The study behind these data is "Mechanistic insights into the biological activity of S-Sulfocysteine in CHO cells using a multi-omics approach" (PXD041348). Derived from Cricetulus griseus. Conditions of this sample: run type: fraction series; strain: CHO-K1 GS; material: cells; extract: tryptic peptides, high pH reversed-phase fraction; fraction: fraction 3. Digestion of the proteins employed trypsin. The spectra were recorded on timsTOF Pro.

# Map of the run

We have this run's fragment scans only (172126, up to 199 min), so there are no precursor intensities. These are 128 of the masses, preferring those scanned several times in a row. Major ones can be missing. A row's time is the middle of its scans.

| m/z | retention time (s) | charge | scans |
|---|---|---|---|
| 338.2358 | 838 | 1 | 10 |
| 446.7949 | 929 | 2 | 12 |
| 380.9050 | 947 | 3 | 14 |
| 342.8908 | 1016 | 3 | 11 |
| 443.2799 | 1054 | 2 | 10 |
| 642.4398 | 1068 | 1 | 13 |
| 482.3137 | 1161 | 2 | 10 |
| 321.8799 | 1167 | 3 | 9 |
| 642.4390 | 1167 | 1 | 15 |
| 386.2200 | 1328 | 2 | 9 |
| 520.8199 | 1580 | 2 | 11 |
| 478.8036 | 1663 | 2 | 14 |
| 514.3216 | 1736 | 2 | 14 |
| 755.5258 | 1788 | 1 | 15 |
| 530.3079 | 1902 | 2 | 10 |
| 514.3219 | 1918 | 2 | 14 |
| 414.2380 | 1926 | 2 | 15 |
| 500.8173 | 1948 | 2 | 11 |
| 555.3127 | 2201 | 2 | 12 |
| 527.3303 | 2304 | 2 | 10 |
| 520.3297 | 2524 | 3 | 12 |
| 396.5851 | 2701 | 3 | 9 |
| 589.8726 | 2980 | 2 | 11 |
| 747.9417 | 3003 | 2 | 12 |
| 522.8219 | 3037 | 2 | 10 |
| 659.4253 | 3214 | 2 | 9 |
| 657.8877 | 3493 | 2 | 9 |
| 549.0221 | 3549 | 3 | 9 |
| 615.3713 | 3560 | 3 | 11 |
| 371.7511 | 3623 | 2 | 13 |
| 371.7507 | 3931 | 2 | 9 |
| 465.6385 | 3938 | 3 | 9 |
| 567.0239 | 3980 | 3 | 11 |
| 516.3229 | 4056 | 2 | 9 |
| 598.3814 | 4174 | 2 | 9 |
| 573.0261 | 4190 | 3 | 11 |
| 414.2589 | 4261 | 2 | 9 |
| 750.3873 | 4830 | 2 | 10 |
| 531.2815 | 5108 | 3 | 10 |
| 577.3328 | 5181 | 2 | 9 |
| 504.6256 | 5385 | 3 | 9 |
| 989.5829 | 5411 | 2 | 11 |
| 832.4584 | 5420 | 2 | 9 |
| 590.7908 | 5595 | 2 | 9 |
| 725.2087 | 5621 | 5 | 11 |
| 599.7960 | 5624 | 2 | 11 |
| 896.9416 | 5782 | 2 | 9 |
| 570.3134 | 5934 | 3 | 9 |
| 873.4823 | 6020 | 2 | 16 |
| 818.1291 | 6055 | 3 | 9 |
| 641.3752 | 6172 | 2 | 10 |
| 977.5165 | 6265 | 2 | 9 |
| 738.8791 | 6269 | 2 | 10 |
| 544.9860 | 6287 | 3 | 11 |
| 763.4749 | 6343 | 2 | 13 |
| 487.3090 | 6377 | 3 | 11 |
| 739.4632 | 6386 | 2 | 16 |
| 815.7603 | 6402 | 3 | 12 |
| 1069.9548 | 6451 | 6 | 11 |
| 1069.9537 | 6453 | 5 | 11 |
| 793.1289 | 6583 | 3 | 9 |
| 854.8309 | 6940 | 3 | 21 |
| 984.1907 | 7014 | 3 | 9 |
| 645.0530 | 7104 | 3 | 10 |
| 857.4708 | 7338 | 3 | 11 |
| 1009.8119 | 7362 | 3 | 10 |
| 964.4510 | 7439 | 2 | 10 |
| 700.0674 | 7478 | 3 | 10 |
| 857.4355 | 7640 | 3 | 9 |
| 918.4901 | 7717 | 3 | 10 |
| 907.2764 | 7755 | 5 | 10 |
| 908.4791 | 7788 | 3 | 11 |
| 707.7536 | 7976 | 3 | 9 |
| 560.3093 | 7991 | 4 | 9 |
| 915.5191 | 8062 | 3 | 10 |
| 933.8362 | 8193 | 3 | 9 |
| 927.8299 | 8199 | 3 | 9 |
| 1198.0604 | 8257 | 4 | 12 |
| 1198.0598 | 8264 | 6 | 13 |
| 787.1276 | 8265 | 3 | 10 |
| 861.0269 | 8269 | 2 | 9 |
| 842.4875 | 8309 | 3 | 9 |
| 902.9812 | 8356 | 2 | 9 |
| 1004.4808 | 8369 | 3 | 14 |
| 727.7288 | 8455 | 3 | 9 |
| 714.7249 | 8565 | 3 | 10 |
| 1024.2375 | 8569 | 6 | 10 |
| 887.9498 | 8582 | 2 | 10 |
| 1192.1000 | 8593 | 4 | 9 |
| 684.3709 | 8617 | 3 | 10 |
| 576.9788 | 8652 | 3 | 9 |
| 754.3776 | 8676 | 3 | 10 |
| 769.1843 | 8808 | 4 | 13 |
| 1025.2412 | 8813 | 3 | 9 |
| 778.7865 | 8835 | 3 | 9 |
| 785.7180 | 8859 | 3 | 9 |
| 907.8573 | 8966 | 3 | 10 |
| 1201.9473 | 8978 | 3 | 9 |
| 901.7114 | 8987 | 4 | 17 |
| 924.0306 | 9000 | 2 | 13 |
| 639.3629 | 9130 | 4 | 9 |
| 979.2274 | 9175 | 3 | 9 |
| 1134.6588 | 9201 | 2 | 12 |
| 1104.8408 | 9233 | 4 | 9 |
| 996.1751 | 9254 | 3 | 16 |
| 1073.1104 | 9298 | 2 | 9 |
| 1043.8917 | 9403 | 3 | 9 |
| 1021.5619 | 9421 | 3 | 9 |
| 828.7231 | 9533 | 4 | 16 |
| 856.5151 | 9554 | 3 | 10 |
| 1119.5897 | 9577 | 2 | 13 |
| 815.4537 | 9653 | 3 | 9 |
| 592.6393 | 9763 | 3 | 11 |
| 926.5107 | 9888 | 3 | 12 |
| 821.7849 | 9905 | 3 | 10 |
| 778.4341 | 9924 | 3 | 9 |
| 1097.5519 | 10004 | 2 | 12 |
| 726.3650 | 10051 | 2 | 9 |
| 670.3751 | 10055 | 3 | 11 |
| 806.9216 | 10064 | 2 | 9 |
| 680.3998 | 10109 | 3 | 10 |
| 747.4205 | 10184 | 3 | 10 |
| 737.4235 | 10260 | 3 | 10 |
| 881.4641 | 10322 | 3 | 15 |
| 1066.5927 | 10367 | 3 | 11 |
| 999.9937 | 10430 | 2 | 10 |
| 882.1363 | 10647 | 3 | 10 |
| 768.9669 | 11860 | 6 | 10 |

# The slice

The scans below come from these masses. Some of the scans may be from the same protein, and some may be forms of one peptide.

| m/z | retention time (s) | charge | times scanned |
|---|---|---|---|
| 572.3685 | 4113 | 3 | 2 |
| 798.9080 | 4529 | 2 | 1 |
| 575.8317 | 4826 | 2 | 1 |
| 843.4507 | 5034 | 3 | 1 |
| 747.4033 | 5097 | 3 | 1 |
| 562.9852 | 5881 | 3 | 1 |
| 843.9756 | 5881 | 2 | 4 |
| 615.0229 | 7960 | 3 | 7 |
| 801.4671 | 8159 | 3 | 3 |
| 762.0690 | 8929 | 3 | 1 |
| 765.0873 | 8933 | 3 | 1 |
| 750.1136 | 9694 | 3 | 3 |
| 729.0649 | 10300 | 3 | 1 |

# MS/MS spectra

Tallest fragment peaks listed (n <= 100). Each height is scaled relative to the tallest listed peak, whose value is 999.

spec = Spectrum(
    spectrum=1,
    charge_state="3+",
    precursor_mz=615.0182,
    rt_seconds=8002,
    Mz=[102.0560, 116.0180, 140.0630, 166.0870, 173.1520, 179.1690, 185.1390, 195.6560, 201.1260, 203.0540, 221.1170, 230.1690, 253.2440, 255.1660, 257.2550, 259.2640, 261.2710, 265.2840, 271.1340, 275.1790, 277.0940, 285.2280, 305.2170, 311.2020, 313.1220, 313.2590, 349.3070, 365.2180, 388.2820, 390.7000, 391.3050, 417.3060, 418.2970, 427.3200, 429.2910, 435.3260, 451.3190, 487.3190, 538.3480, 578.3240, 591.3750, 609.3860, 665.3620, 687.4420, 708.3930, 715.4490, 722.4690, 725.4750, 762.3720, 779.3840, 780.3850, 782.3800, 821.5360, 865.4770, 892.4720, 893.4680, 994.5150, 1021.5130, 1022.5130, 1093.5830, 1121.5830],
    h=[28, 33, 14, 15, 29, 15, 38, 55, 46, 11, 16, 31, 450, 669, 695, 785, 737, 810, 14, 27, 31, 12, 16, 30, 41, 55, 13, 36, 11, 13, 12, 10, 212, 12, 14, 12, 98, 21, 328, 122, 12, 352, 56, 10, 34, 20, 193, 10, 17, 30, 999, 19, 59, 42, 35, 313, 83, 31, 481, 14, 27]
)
Assignment: [+304.2071]-IC[+57.0215]SDLEVLASK[+304.2071]
Certainty: 99%
From: Propionyl-CoA carboxylase beta chain, mitochondrial (Pccb, A0A8C2LTG5)
Explained peaks:
m/z 102.06: imm(E)
m/z 418.30: b1
m/z 451.32: y1
m/z 538.35: y2
m/z 578.32: b2
m/z 591.38: y3-H2O
m/z 609.39: y3
m/z 665.36: b3
m/z 722.47: y4
m/z 762.37: b4-H2O
m/z 780.39: b4
m/z 821.54: y5
m/z 865.48: a5
m/z 893.47: b5
m/z 994.52: a6
m/z 1022.51: b6
m/z 1093.58: a7
m/z 1121.58: b7

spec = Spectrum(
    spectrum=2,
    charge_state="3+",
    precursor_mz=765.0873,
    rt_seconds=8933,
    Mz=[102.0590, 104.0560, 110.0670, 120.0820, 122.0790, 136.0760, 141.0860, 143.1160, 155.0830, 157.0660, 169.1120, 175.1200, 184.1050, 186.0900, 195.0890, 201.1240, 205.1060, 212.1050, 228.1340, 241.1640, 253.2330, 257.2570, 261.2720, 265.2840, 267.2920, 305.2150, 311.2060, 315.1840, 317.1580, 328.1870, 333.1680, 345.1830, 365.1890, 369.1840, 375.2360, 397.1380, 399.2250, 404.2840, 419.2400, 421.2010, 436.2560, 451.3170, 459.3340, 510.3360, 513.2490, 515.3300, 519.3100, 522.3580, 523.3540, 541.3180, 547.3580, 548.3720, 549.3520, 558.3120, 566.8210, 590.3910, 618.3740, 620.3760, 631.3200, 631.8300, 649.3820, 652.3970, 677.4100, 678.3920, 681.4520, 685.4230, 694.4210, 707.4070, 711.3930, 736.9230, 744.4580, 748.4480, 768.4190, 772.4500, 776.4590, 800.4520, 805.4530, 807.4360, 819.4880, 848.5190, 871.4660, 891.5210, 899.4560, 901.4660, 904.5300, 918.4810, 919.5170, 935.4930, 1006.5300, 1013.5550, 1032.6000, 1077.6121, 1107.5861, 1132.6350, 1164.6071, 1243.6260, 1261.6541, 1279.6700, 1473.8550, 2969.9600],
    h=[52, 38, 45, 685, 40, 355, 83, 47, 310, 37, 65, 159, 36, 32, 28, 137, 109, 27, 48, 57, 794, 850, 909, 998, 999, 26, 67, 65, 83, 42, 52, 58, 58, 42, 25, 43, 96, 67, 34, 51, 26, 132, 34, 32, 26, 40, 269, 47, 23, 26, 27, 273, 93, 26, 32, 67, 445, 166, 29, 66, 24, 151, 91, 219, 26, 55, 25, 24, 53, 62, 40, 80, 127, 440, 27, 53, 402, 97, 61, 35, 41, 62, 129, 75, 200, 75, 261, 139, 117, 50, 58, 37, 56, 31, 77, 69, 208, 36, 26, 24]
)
Assignment: [+304.2071]-VDVPGFLPGTAQEYGGIIR
Certainty: 99%
From: Propionyl-CoA carboxylase beta chain, mitochondrial (Pccb, A0A8C2LTG5)
Explained peaks:
m/z 120.08: imm(F)
m/z 136.08: imm(Y)
m/z 175.12: y1
m/z 228.13: int GGI
m/z 305.22: whole tag
m/z 404.28: b1
m/z 515.33: y5
m/z 519.31: b2
m/z 590.39: a3
m/z 618.37: b3
m/z 631.32: y12^2+
m/z 678.39: y6
m/z 744.46: a5
m/z 772.45: b5
m/z 807.44: y7
m/z 891.52: a6
m/z 918.48: y8-NH3
m/z 919.52: b6
m/z 935.49: y8
m/z 1006.53: y9
m/z 1032.60: b7
m/z 1107.59: y10
m/z 1164.61: y11
m/z 1243.63: y12-H2O
m/z 1261.65: y12

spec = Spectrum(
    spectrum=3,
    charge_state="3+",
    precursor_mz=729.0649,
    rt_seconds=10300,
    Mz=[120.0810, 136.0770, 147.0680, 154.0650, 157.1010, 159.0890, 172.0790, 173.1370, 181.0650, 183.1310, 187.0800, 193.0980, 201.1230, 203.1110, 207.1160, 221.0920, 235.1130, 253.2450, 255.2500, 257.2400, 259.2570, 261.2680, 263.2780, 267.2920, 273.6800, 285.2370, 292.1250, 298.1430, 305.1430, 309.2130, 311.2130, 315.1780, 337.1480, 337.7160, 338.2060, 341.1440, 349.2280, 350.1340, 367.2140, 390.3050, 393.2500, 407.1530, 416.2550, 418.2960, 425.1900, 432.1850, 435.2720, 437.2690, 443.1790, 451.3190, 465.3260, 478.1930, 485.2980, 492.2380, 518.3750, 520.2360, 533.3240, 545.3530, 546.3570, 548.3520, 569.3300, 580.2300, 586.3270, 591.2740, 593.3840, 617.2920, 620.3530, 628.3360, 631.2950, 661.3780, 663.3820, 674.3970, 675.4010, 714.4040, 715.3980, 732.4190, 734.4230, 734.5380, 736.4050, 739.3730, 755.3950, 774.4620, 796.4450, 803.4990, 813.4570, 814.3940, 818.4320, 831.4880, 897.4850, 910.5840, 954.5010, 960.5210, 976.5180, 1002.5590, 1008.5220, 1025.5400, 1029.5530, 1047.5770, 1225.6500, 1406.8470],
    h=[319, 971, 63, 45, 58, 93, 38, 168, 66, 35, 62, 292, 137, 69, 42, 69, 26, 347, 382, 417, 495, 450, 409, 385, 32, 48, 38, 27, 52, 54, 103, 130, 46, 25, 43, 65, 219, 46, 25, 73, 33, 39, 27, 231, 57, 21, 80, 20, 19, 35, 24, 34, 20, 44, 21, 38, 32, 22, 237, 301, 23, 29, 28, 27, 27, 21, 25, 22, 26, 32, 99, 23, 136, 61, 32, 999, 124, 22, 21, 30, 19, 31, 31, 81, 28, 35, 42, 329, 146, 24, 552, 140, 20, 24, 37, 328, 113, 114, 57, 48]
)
Assignment: [+304.2071]-IQEGVESLAGYADIFLR
Certainty: 99%
From: Propionyl-CoA carboxylase beta chain, mitochondrial (Pccb, A0A8C2LTG5)
Explained peaks:
m/z 120.08: imm(F)
m/z 136.08: imm(Y)
m/z 193.10: int GY-CO
m/z 201.12: int SL
m/z 221.09: int GY
m/z 350.13: int YAD
m/z 390.31: a1
m/z 407.15: int GYAD
m/z 418.30: b1
m/z 435.27: y3
m/z 546.36: b2
m/z 548.35: y4
m/z 663.38: y5
m/z 675.40: b3
m/z 714.40: b4-H2O
m/z 715.40: b4-NH3
m/z 732.42: b4
m/z 734.42: y6
m/z 803.50: a5
m/z 831.49: b5
m/z 897.49: y7
m/z 954.50: y8
m/z 960.52: b6
m/z 1008.52: y9-NH3
m/z 1025.54: y9
m/z 1029.55: b7-H2O
m/z 1047.58: b7
m/z 1225.65: y11

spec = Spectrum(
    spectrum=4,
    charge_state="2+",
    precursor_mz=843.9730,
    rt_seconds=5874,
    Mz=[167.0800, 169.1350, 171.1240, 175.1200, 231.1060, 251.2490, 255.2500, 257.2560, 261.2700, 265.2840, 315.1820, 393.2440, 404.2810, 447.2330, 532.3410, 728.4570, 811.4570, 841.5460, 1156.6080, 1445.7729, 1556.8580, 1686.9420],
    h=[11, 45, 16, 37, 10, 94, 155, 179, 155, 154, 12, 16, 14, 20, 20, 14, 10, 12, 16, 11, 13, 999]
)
Assignment: [+304.2071]-VGAPVIGLNDSGGAR
Certainty: 90%
From: Propionyl-CoA carboxylase beta chain, mitochondrial (Pccb, A0A8C2LTG5)
Explained peaks:
m/z 175.12: y1
m/z 404.28: b1
m/z 447.23: y5
m/z 532.34: b3
m/z 728.46: b5
m/z 841.55: b6
m/z 1686.94: precursor

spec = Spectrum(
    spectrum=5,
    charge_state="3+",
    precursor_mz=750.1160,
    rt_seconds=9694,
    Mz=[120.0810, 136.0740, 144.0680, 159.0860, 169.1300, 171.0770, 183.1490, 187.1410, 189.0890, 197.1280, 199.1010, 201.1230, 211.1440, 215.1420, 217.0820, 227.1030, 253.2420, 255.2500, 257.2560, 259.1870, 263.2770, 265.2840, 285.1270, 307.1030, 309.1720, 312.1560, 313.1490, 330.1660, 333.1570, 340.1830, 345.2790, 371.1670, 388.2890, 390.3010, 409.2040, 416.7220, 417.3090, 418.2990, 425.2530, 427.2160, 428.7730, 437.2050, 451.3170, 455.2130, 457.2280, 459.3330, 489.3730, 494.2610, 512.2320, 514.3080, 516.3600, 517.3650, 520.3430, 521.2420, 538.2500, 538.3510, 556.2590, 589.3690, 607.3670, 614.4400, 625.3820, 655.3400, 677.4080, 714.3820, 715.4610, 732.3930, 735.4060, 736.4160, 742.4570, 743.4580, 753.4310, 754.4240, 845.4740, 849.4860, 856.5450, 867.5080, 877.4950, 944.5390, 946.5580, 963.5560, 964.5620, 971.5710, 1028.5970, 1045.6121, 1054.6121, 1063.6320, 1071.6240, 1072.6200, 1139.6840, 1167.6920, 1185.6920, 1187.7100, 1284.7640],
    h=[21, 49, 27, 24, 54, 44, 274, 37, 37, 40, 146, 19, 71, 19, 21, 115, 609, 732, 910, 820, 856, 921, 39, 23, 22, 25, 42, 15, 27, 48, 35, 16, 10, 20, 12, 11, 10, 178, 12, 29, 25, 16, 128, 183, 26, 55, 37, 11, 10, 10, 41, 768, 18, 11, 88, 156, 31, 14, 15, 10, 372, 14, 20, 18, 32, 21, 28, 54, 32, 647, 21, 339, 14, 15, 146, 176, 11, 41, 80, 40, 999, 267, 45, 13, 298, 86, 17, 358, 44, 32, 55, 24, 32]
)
Assignment: [+304.2071]-LVPELDTIVPLESSK[+304.2071]
Certainty: 99%
From: Propionyl-CoA carboxylase beta chain, mitochondrial (Pccb, A0A8C2LTG5)
Explained peaks:
m/z 183.15: int PL-CO
m/z 197.13: int VP
m/z 211.14: int PL
m/z 217.08: int DT
m/z 227.10: int PE
m/z 312.16: int LDT-H2O
m/z 330.17: int LDT
m/z 340.18: int PEL
m/z 390.30: a1
m/z 418.30: b1
m/z 425.25: y5-H2O^2+
m/z 427.22: int PLES
m/z 451.32: y1
m/z 455.21: int PELD
m/z 489.37: a2
m/z 517.37: b2
m/z 520.34: y2-H2O
m/z 538.35: y2
m/z 556.26: int PELDT
m/z 607.37: y3-H2O
m/z 625.38: y3
m/z 715.46: a4
m/z 736.42: y4-H2O
m/z 743.46: b4
m/z 753.43: y11^2+
m/z 754.42: y4
m/z 849.49: y5-H2O
m/z 856.55: b5
m/z 867.51: y5
m/z 946.56: y6-H2O
m/z 964.56: y6
m/z 971.57: b6
m/z 1045.61: y7-H2O
m/z 1054.61: b7-H2O
m/z 1063.63: y7
m/z 1072.62: b7
m/z 1167.69: b8-H2O
m/z 1185.69: b8
m/z 1284.76: b9

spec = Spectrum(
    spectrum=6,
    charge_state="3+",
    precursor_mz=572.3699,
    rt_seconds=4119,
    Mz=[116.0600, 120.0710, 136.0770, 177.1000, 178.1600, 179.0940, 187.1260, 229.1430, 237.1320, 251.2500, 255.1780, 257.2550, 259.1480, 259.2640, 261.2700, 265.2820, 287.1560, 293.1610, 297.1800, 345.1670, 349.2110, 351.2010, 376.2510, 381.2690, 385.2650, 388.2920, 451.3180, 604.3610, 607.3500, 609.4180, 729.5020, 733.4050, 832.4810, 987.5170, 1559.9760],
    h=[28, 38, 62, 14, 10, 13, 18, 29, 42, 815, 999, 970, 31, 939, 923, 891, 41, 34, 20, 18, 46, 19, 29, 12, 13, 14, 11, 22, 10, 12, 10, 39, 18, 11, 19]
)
Assignment: [+304.2071]-AVEEVK[+304.2071]K[+304.2071]
Certainty: 85%
From: KH domain-containing RNA-binding protein QKI (LOC118238127, A0A8C2LXQ9)
Explained peaks:
m/z 376.25: b1
m/z 451.32: y1
m/z 604.36: b3
m/z 733.41: b4

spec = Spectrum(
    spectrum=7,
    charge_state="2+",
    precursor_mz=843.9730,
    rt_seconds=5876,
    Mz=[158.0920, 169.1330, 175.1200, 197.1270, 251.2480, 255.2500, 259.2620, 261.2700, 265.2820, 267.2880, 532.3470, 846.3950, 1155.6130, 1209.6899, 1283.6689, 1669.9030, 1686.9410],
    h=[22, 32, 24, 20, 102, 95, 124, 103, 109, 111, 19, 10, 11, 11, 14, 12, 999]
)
Assignment: [+304.2071]-VGAPVIGLNDSGGAR
Certainty: 90%
From: Propionyl-CoA carboxylase beta chain, mitochondrial (Pccb, A0A8C2LTG5)
Explained peaks:
m/z 158.09: y1-NH3
m/z 175.12: y1
m/z 532.35: b3
m/z 846.40: y9
m/z 1155.61: y12
m/z 1283.67: y14
m/z 1686.94: precursor

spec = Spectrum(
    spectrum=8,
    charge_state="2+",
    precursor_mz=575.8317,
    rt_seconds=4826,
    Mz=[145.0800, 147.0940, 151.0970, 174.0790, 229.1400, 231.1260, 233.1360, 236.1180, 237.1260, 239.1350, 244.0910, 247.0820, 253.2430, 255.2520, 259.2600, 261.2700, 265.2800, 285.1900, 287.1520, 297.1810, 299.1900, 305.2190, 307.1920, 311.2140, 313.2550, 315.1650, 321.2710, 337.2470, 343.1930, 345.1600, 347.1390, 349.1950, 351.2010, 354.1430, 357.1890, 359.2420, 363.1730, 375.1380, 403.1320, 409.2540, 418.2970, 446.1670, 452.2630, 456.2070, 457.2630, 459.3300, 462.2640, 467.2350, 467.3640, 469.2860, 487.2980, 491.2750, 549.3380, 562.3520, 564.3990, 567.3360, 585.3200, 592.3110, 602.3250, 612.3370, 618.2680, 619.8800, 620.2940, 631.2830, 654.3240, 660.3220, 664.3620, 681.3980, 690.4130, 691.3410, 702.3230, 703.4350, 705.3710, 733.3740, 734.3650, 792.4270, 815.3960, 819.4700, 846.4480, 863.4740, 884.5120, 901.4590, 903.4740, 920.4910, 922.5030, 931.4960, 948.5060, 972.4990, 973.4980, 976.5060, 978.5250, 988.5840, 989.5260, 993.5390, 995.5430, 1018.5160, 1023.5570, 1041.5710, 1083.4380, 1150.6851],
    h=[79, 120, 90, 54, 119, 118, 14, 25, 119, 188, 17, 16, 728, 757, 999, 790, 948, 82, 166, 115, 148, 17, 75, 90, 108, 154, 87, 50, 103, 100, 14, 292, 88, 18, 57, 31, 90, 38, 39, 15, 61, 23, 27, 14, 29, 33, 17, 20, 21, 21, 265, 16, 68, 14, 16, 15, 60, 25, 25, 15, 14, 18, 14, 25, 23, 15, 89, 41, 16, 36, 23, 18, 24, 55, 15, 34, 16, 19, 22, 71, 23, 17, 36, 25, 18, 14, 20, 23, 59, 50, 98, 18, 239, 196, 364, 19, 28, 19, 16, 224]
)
Assignment: [+304.2071]-IMDQAIR
Certainty: 90%
From: Propionyl-CoA carboxylase beta chain, mitochondrial (Pccb, A0A8C2LTG5)
Explained peaks:
m/z 359.24: y3
m/z 418.30: b1
m/z 469.29: y4-H2O
m/z 487.30: y4
m/z 549.34: b2
m/z 602.33: y5
m/z 664.36: b3
m/z 733.37: y6
m/z 792.43: b4
m/z 846.45: b5-NH3
m/z 863.47: b5

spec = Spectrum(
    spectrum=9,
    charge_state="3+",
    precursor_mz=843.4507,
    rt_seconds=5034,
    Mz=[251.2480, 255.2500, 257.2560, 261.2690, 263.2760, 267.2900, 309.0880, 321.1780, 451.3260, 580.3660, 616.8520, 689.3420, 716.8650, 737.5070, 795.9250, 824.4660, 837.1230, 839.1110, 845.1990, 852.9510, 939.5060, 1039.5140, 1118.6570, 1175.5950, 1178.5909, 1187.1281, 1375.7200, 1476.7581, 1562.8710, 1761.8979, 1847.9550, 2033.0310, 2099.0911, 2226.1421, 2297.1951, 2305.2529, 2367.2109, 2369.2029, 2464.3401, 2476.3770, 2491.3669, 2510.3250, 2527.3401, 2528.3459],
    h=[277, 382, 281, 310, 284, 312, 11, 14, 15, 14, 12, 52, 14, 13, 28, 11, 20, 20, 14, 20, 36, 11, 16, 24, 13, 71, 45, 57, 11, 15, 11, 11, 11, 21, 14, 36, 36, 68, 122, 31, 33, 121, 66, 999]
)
Assignment: [+304.2071]-K[+304.2071]DMYNDTLNGSTEK[+304.2071]
Certainty: 90%
From: KH domain-containing RNA-binding protein QKI (LOC118238127, A0A8C2LXQ9)
Explained peaks:
m/z 451.33: y1
m/z 580.37: y2
m/z 737.51: b1
m/z 939.51: y6
m/z 1039.51: b13^2+
m/z 1375.72: b6
m/z 1476.76: b7
m/z 1847.96: b11
m/z 2528.35: precursor

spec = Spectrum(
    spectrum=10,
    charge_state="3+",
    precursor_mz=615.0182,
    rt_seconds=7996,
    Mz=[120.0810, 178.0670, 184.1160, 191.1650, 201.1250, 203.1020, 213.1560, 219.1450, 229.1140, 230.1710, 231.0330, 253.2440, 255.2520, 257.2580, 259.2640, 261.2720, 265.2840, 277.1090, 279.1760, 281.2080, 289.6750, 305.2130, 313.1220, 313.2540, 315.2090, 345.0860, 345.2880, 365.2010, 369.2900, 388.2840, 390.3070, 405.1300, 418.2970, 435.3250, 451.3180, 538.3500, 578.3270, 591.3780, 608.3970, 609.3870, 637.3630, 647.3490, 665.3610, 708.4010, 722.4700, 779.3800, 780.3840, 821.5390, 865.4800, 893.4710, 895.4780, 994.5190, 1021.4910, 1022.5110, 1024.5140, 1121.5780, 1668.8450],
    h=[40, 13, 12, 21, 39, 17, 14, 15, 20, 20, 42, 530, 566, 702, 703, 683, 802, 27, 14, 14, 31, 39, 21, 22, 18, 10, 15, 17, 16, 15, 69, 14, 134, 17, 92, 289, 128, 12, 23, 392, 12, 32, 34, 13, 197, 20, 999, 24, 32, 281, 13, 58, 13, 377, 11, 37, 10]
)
The same precursor as scan 1 and at about the same time. Shared peaks include scan 1's b5, b6, b7, y1, y2, y3, y4 and y5.
Assignment: [+304.2071]-IC[+57.0215]SDLEVLASK[+304.2071]
Certainty: 99%
From: Propionyl-CoA carboxylase beta chain, mitochondrial (Pccb, A0A8C2LTG5)
Explained peaks:
m/z 305.21: whole tag
m/z 418.30: b1
m/z 451.32: y1
m/z 538.35: y2
m/z 578.33: b2
m/z 591.38: y3-H2O
m/z 609.39: y3
m/z 637.36: a3
m/z 647.35: b3-H2O
m/z 665.36: b3
m/z 722.47: y4
m/z 780.38: b4
m/z 821.54: y5
m/z 865.48: a5
m/z 893.47: b5
m/z 994.52: a6
m/z 1022.51: b6
m/z 1121.58: b7

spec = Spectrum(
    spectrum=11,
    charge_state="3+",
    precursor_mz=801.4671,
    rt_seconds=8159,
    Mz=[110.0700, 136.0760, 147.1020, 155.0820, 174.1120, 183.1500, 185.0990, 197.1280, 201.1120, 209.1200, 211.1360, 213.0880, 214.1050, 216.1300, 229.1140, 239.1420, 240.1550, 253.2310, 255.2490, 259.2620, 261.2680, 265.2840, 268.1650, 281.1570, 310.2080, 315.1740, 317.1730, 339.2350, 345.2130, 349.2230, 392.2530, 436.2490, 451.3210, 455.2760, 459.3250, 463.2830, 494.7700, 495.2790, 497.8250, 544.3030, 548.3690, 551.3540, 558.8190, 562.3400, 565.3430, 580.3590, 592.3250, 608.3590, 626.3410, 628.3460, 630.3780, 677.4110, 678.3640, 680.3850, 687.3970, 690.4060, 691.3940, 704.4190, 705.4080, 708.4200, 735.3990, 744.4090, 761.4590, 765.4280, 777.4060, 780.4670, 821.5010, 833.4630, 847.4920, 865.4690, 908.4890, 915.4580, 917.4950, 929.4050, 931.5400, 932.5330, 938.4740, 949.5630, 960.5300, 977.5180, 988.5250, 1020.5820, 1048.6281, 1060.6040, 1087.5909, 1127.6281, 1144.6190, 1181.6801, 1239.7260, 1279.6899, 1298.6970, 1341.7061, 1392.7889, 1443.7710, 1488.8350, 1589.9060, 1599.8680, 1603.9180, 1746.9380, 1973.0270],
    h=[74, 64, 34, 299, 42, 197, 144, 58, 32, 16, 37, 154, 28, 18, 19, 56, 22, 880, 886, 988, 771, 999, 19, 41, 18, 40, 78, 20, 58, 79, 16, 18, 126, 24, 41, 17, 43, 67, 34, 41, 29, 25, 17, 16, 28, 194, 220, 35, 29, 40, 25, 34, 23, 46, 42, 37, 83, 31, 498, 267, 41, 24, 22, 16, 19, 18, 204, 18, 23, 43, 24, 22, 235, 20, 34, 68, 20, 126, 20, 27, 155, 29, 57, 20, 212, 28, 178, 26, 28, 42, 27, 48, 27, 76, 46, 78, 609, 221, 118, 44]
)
Assignment: [+304.2071]-SAELPDAVGPIVQLQEK[+304.2071]
Certainty: 99%
From: KH domain-containing RNA-binding protein QKI (LOC118238127, A0A8C2LXQ9)
Explained peaks:
m/z 268.17: int GPI
m/z 451.32: y1
m/z 463.28: b2
m/z 551.35: int PIVQL
m/z 580.36: y2
m/z 592.33: b3
m/z 677.41: a4
m/z 687.40: b4-H2O
m/z 690.41: y3-H2O
m/z 691.39: y3-NH3
m/z 705.41: b4
m/z 708.42: y3
m/z 821.50: y4
m/z 917.50: b6
m/z 931.54: y5-H2O
m/z 932.53: y5-NH3
m/z 949.56: y5
m/z 960.53: a7
m/z 988.53: b7
m/z 1048.63: y6
m/z 1087.59: b8
m/z 1144.62: b9

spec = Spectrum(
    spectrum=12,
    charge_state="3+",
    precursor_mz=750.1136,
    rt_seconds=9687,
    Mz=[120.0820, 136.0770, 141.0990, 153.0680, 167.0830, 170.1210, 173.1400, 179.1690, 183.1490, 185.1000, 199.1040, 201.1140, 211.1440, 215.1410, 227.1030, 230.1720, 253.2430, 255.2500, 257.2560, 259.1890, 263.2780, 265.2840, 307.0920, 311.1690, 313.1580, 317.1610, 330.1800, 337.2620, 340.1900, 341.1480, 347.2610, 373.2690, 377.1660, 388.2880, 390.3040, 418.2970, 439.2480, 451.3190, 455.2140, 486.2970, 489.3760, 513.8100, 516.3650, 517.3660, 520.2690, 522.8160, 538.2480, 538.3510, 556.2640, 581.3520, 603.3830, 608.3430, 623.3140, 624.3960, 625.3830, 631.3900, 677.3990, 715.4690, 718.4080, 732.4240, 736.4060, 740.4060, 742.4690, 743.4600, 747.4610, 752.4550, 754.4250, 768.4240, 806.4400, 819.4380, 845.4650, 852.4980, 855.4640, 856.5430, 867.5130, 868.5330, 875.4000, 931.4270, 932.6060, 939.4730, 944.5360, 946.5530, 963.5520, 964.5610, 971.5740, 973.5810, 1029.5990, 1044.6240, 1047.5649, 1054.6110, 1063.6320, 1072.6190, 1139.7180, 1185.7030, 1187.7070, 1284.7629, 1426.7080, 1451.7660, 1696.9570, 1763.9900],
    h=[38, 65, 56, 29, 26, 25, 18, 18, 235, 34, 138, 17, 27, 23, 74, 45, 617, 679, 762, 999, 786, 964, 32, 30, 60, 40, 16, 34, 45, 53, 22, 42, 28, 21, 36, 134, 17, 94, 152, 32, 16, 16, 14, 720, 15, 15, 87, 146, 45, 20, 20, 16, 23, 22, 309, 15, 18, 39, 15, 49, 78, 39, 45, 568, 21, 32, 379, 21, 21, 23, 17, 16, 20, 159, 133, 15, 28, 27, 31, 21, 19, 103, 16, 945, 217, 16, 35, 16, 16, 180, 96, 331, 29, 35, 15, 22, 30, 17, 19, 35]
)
The same precursor as scan 5 and at about the same time. Shared peaks include scan 5's b9, y1, y2, y3, y4, y5, y6 and y7.
Assignment: [+304.2071]-LVPELDTIVPLESSK[+304.2071]
Certainty: 99%
From: Propionyl-CoA carboxylase beta chain, mitochondrial (Pccb, A0A8C2LTG5)
Explained peaks:
m/z 390.30: a1
m/z 418.30: b1
m/z 451.32: y1
m/z 455.21: int PELD
m/z 489.38: a2
m/z 517.37: b2
m/z 538.35: y2
m/z 556.26: int PELDT
m/z 625.38: y3
m/z 715.47: a4
m/z 743.46: b4
m/z 754.43: y4
m/z 856.54: b5
m/z 867.51: y5
m/z 946.55: y6-H2O
m/z 964.56: y6
m/z 971.57: b6
m/z 1044.62: a7
m/z 1054.61: b7-H2O
m/z 1063.63: y7
m/z 1072.62: b7
m/z 1185.70: b8
m/z 1284.76: b9

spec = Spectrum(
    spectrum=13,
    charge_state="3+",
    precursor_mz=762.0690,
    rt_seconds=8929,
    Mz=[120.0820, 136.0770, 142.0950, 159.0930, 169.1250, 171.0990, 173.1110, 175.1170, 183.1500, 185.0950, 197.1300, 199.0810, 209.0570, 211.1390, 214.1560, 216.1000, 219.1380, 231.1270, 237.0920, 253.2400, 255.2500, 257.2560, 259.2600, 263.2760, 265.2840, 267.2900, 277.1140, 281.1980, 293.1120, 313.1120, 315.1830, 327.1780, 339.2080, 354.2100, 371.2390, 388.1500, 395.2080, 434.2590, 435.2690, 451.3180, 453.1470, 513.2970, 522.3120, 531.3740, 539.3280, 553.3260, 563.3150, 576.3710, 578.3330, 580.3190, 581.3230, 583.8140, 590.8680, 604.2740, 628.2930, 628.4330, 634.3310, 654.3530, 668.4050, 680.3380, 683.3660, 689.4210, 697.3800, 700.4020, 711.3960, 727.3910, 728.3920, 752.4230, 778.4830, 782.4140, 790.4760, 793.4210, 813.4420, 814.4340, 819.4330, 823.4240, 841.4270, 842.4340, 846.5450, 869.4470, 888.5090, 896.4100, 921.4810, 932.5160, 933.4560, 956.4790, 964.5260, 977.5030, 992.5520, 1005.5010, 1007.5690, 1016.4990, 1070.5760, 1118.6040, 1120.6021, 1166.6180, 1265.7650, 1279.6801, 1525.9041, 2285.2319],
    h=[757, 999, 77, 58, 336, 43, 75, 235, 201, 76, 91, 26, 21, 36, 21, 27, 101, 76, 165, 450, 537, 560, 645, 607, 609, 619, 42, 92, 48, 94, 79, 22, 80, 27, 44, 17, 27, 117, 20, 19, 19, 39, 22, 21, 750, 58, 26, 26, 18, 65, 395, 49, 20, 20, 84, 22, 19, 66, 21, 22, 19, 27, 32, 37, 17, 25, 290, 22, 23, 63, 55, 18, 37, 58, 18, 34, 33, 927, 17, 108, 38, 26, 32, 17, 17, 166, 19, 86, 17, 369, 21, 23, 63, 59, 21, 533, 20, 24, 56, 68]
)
Assignment: [+304.2071]-EFFNYLPLSSQDPAPVR
Certainty: 99%
From: Propionyl-CoA carboxylase beta chain, mitochondrial (Pccb, A0A8C2LTG5)
Explained peaks:
m/z 120.08: imm(F)
m/z 136.08: imm(Y)
m/z 175.12: y1
m/z 197.13: int PV
m/z 354.21: y3-NH3
m/z 371.24: y3
m/z 434.26: b1
m/z 539.33: y5
m/z 553.33: a2
m/z 563.32: b2-H2O
m/z 581.32: b2
m/z 583.81: y11^2+
m/z 628.29: int PLSSQD
m/z 654.35: y6
m/z 700.40: a3
m/z 728.39: b3
m/z 782.41: y7
m/z 842.43: b4
m/z 869.45: y8
m/z 956.48: y9
m/z 977.50: a5
m/z 1005.50: b5
m/z 1166.62: y11
m/z 1279.68: y12

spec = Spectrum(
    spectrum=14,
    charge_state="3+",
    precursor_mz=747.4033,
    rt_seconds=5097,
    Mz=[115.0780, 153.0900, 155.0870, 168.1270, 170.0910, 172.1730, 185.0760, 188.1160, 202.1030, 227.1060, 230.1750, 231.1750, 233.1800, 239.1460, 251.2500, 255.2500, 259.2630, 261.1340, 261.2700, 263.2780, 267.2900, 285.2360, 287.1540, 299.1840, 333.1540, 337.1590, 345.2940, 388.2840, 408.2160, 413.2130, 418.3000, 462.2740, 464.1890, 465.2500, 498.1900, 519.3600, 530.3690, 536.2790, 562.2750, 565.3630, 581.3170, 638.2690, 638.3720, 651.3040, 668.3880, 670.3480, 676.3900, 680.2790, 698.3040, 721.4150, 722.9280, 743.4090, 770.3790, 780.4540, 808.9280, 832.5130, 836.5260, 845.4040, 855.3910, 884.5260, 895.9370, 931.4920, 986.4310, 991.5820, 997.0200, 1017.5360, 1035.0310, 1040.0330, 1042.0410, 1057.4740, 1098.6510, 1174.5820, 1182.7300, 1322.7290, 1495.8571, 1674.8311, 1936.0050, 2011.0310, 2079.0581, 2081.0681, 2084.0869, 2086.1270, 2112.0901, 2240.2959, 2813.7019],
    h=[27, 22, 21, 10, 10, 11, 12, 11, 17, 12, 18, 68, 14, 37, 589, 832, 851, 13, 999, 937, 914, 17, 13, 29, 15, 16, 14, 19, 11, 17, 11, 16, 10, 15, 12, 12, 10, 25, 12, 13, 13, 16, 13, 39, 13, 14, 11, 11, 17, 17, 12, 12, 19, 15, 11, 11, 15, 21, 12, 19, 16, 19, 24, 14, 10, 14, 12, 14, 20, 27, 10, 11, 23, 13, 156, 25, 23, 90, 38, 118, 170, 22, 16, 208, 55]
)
Assignment: [+304.2071]-C[+57.0215]ADFGMAADK[+304.2071]NK[+304.2071]
Certainty: 90%
From: Propionyl-CoA carboxylase beta chain, mitochondrial (Pccb, A0A8C2LTG5)
Explained peaks:
m/z 465.25: b1
m/z 536.28: b2
m/z 565.36: y2
m/z 651.30: b3
m/z 855.39: b5
m/z 986.43: b6
m/z 1057.47: b7

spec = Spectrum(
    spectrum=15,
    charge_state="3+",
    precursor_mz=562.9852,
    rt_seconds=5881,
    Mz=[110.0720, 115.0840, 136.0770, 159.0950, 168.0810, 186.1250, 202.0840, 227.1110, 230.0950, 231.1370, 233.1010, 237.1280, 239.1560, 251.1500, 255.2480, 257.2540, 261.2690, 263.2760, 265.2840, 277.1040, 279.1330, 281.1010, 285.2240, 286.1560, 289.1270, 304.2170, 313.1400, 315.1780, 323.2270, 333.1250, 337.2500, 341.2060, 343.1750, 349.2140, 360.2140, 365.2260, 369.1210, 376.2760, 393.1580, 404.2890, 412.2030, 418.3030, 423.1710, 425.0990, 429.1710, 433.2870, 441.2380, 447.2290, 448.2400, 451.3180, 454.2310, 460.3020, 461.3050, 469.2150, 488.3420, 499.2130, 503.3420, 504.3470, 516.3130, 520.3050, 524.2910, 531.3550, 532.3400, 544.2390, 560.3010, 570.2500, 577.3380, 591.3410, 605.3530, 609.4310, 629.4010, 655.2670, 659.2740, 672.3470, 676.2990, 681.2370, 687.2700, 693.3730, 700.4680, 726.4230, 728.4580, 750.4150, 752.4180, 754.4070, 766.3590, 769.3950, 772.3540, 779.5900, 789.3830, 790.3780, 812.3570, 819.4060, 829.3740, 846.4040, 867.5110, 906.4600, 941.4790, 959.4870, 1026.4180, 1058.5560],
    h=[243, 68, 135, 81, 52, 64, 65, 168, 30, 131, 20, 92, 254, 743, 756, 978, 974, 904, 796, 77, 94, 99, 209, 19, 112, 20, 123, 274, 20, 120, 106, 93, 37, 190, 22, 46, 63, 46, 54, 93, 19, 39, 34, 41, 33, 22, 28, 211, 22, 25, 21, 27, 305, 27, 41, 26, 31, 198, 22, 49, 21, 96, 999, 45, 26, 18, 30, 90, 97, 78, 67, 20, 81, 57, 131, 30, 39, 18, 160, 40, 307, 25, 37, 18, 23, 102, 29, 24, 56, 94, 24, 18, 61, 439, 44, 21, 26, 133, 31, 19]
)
The same neutral mass as scan 4, in a different charge state and at about the same time. The peaks in common include scan 4's b3, b5 and y5.
Assignment: [+304.2071]-VGAPVIGLNDSGGAR
Certainty: 99%
From: Propionyl-CoA carboxylase beta chain, mitochondrial (Pccb, A0A8C2LTG5)
Explained peaks:
m/z 343.18: y4-NH3
m/z 447.23: y5
m/z 461.31: b2
m/z 504.35: a3
m/z 532.34: b3
m/z 659.27: y7-NH3
m/z 676.30: y7
m/z 700.47: a5
m/z 728.46: b5
m/z 772.35: y8-NH3
m/z 789.38: y8
m/z 829.37: y9-NH3
m/z 846.40: y9
m/z 941.48: y10-H2O
m/z 959.49: y10
m/z 1058.56: y11

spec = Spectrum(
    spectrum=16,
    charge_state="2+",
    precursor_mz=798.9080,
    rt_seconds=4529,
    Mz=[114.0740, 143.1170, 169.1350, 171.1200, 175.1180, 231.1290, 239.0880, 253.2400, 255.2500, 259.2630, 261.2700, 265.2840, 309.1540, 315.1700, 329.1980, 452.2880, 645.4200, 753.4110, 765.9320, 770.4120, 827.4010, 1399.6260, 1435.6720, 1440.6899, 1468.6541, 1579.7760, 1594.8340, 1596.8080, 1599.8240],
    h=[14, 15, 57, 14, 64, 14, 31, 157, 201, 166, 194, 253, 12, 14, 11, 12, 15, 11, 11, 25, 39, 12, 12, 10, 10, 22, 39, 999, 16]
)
Assignment: [+304.2071]-FC[+57.0215]SQPVAVNDR
Certainty: 70%
From: Propionyl-CoA carboxylase beta chain, mitochondrial (Pccb, A0A8C2LTG5), if the peptide is right
Explained peaks:
m/z 175.12: y1
m/z 452.29: b1
m/z 770.41: y7
m/z 827.40: b4
m/z 1596.81: precursor

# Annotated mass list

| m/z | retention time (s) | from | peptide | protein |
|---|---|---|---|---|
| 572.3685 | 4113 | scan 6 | [+304.2071]-AVEEVK[+304.2071]K[+304.2071] | KH domain-containing RNA-binding protein QKI (A0A8C2LXQ9) |
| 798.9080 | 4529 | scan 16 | [+304.2071]-FC[+57.0215]SQPVAVNDR (uncertain) | Pccb, if the peptide is right |
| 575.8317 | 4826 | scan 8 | [+304.2071]-IMDQAIR | Pccb |
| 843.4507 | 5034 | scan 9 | [+304.2071]-K[+304.2071]DMYNDTLNGSTEK[+304.2071] | KH domain-containing RNA-binding protein QKI (A0A8C2LXQ9) |
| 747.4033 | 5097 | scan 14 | [+304.2071]-C[+57.0215]ADFGMAADK[+304.2071]NK[+304.2071] | Pccb |
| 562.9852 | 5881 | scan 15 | [+304.2071]-VGAPVIGLNDSGGAR | Pccb |
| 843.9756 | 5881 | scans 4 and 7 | [+304.2071]-VGAPVIGLNDSGGAR | Pccb |
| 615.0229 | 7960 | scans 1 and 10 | [+304.2071]-IC[+57.0215]SDLEVLASK[+304.2071] | Pccb |
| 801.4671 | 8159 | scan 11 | [+304.2071]-SAELPDAVGPIVQLQEK[+304.2071] | KH domain-containing RNA-binding protein QKI (A0A8C2LXQ9) |
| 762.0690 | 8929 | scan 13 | [+304.2071]-EFFNYLPLSSQDPAPVR | Pccb |
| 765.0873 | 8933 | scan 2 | [+304.2071]-VDVPGFLPGTAQEYGGIIR | Pccb |
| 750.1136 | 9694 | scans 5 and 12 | [+304.2071]-LVPELDTIVPLESSK[+304.2071] | Pccb |
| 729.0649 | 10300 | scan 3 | [+304.2071]-IQEGVESLAGYADIFLR | Pccb |

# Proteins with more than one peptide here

- Scans 1, 2, 3, 4, 5, 7, 8, 10, 12, 13, 14 and 15: 8 peptides of Propionyl-CoA carboxylase beta chain, mitochondrial (Pccb, A0A8C2LTG5). These scans cover residues 90-101, 144-182, 273-289, 298-312, 392-410 and 515-525 of its 539 residues. Scan 16 may belong here too.
- Scans 6, 9 and 11: 3 peptides of KH domain-containing RNA-binding protein QKI (LOC118238127, A0A8C2LXQ9). These scans cover residues 54-67, 69-85 and 171-177 of its 341 residues.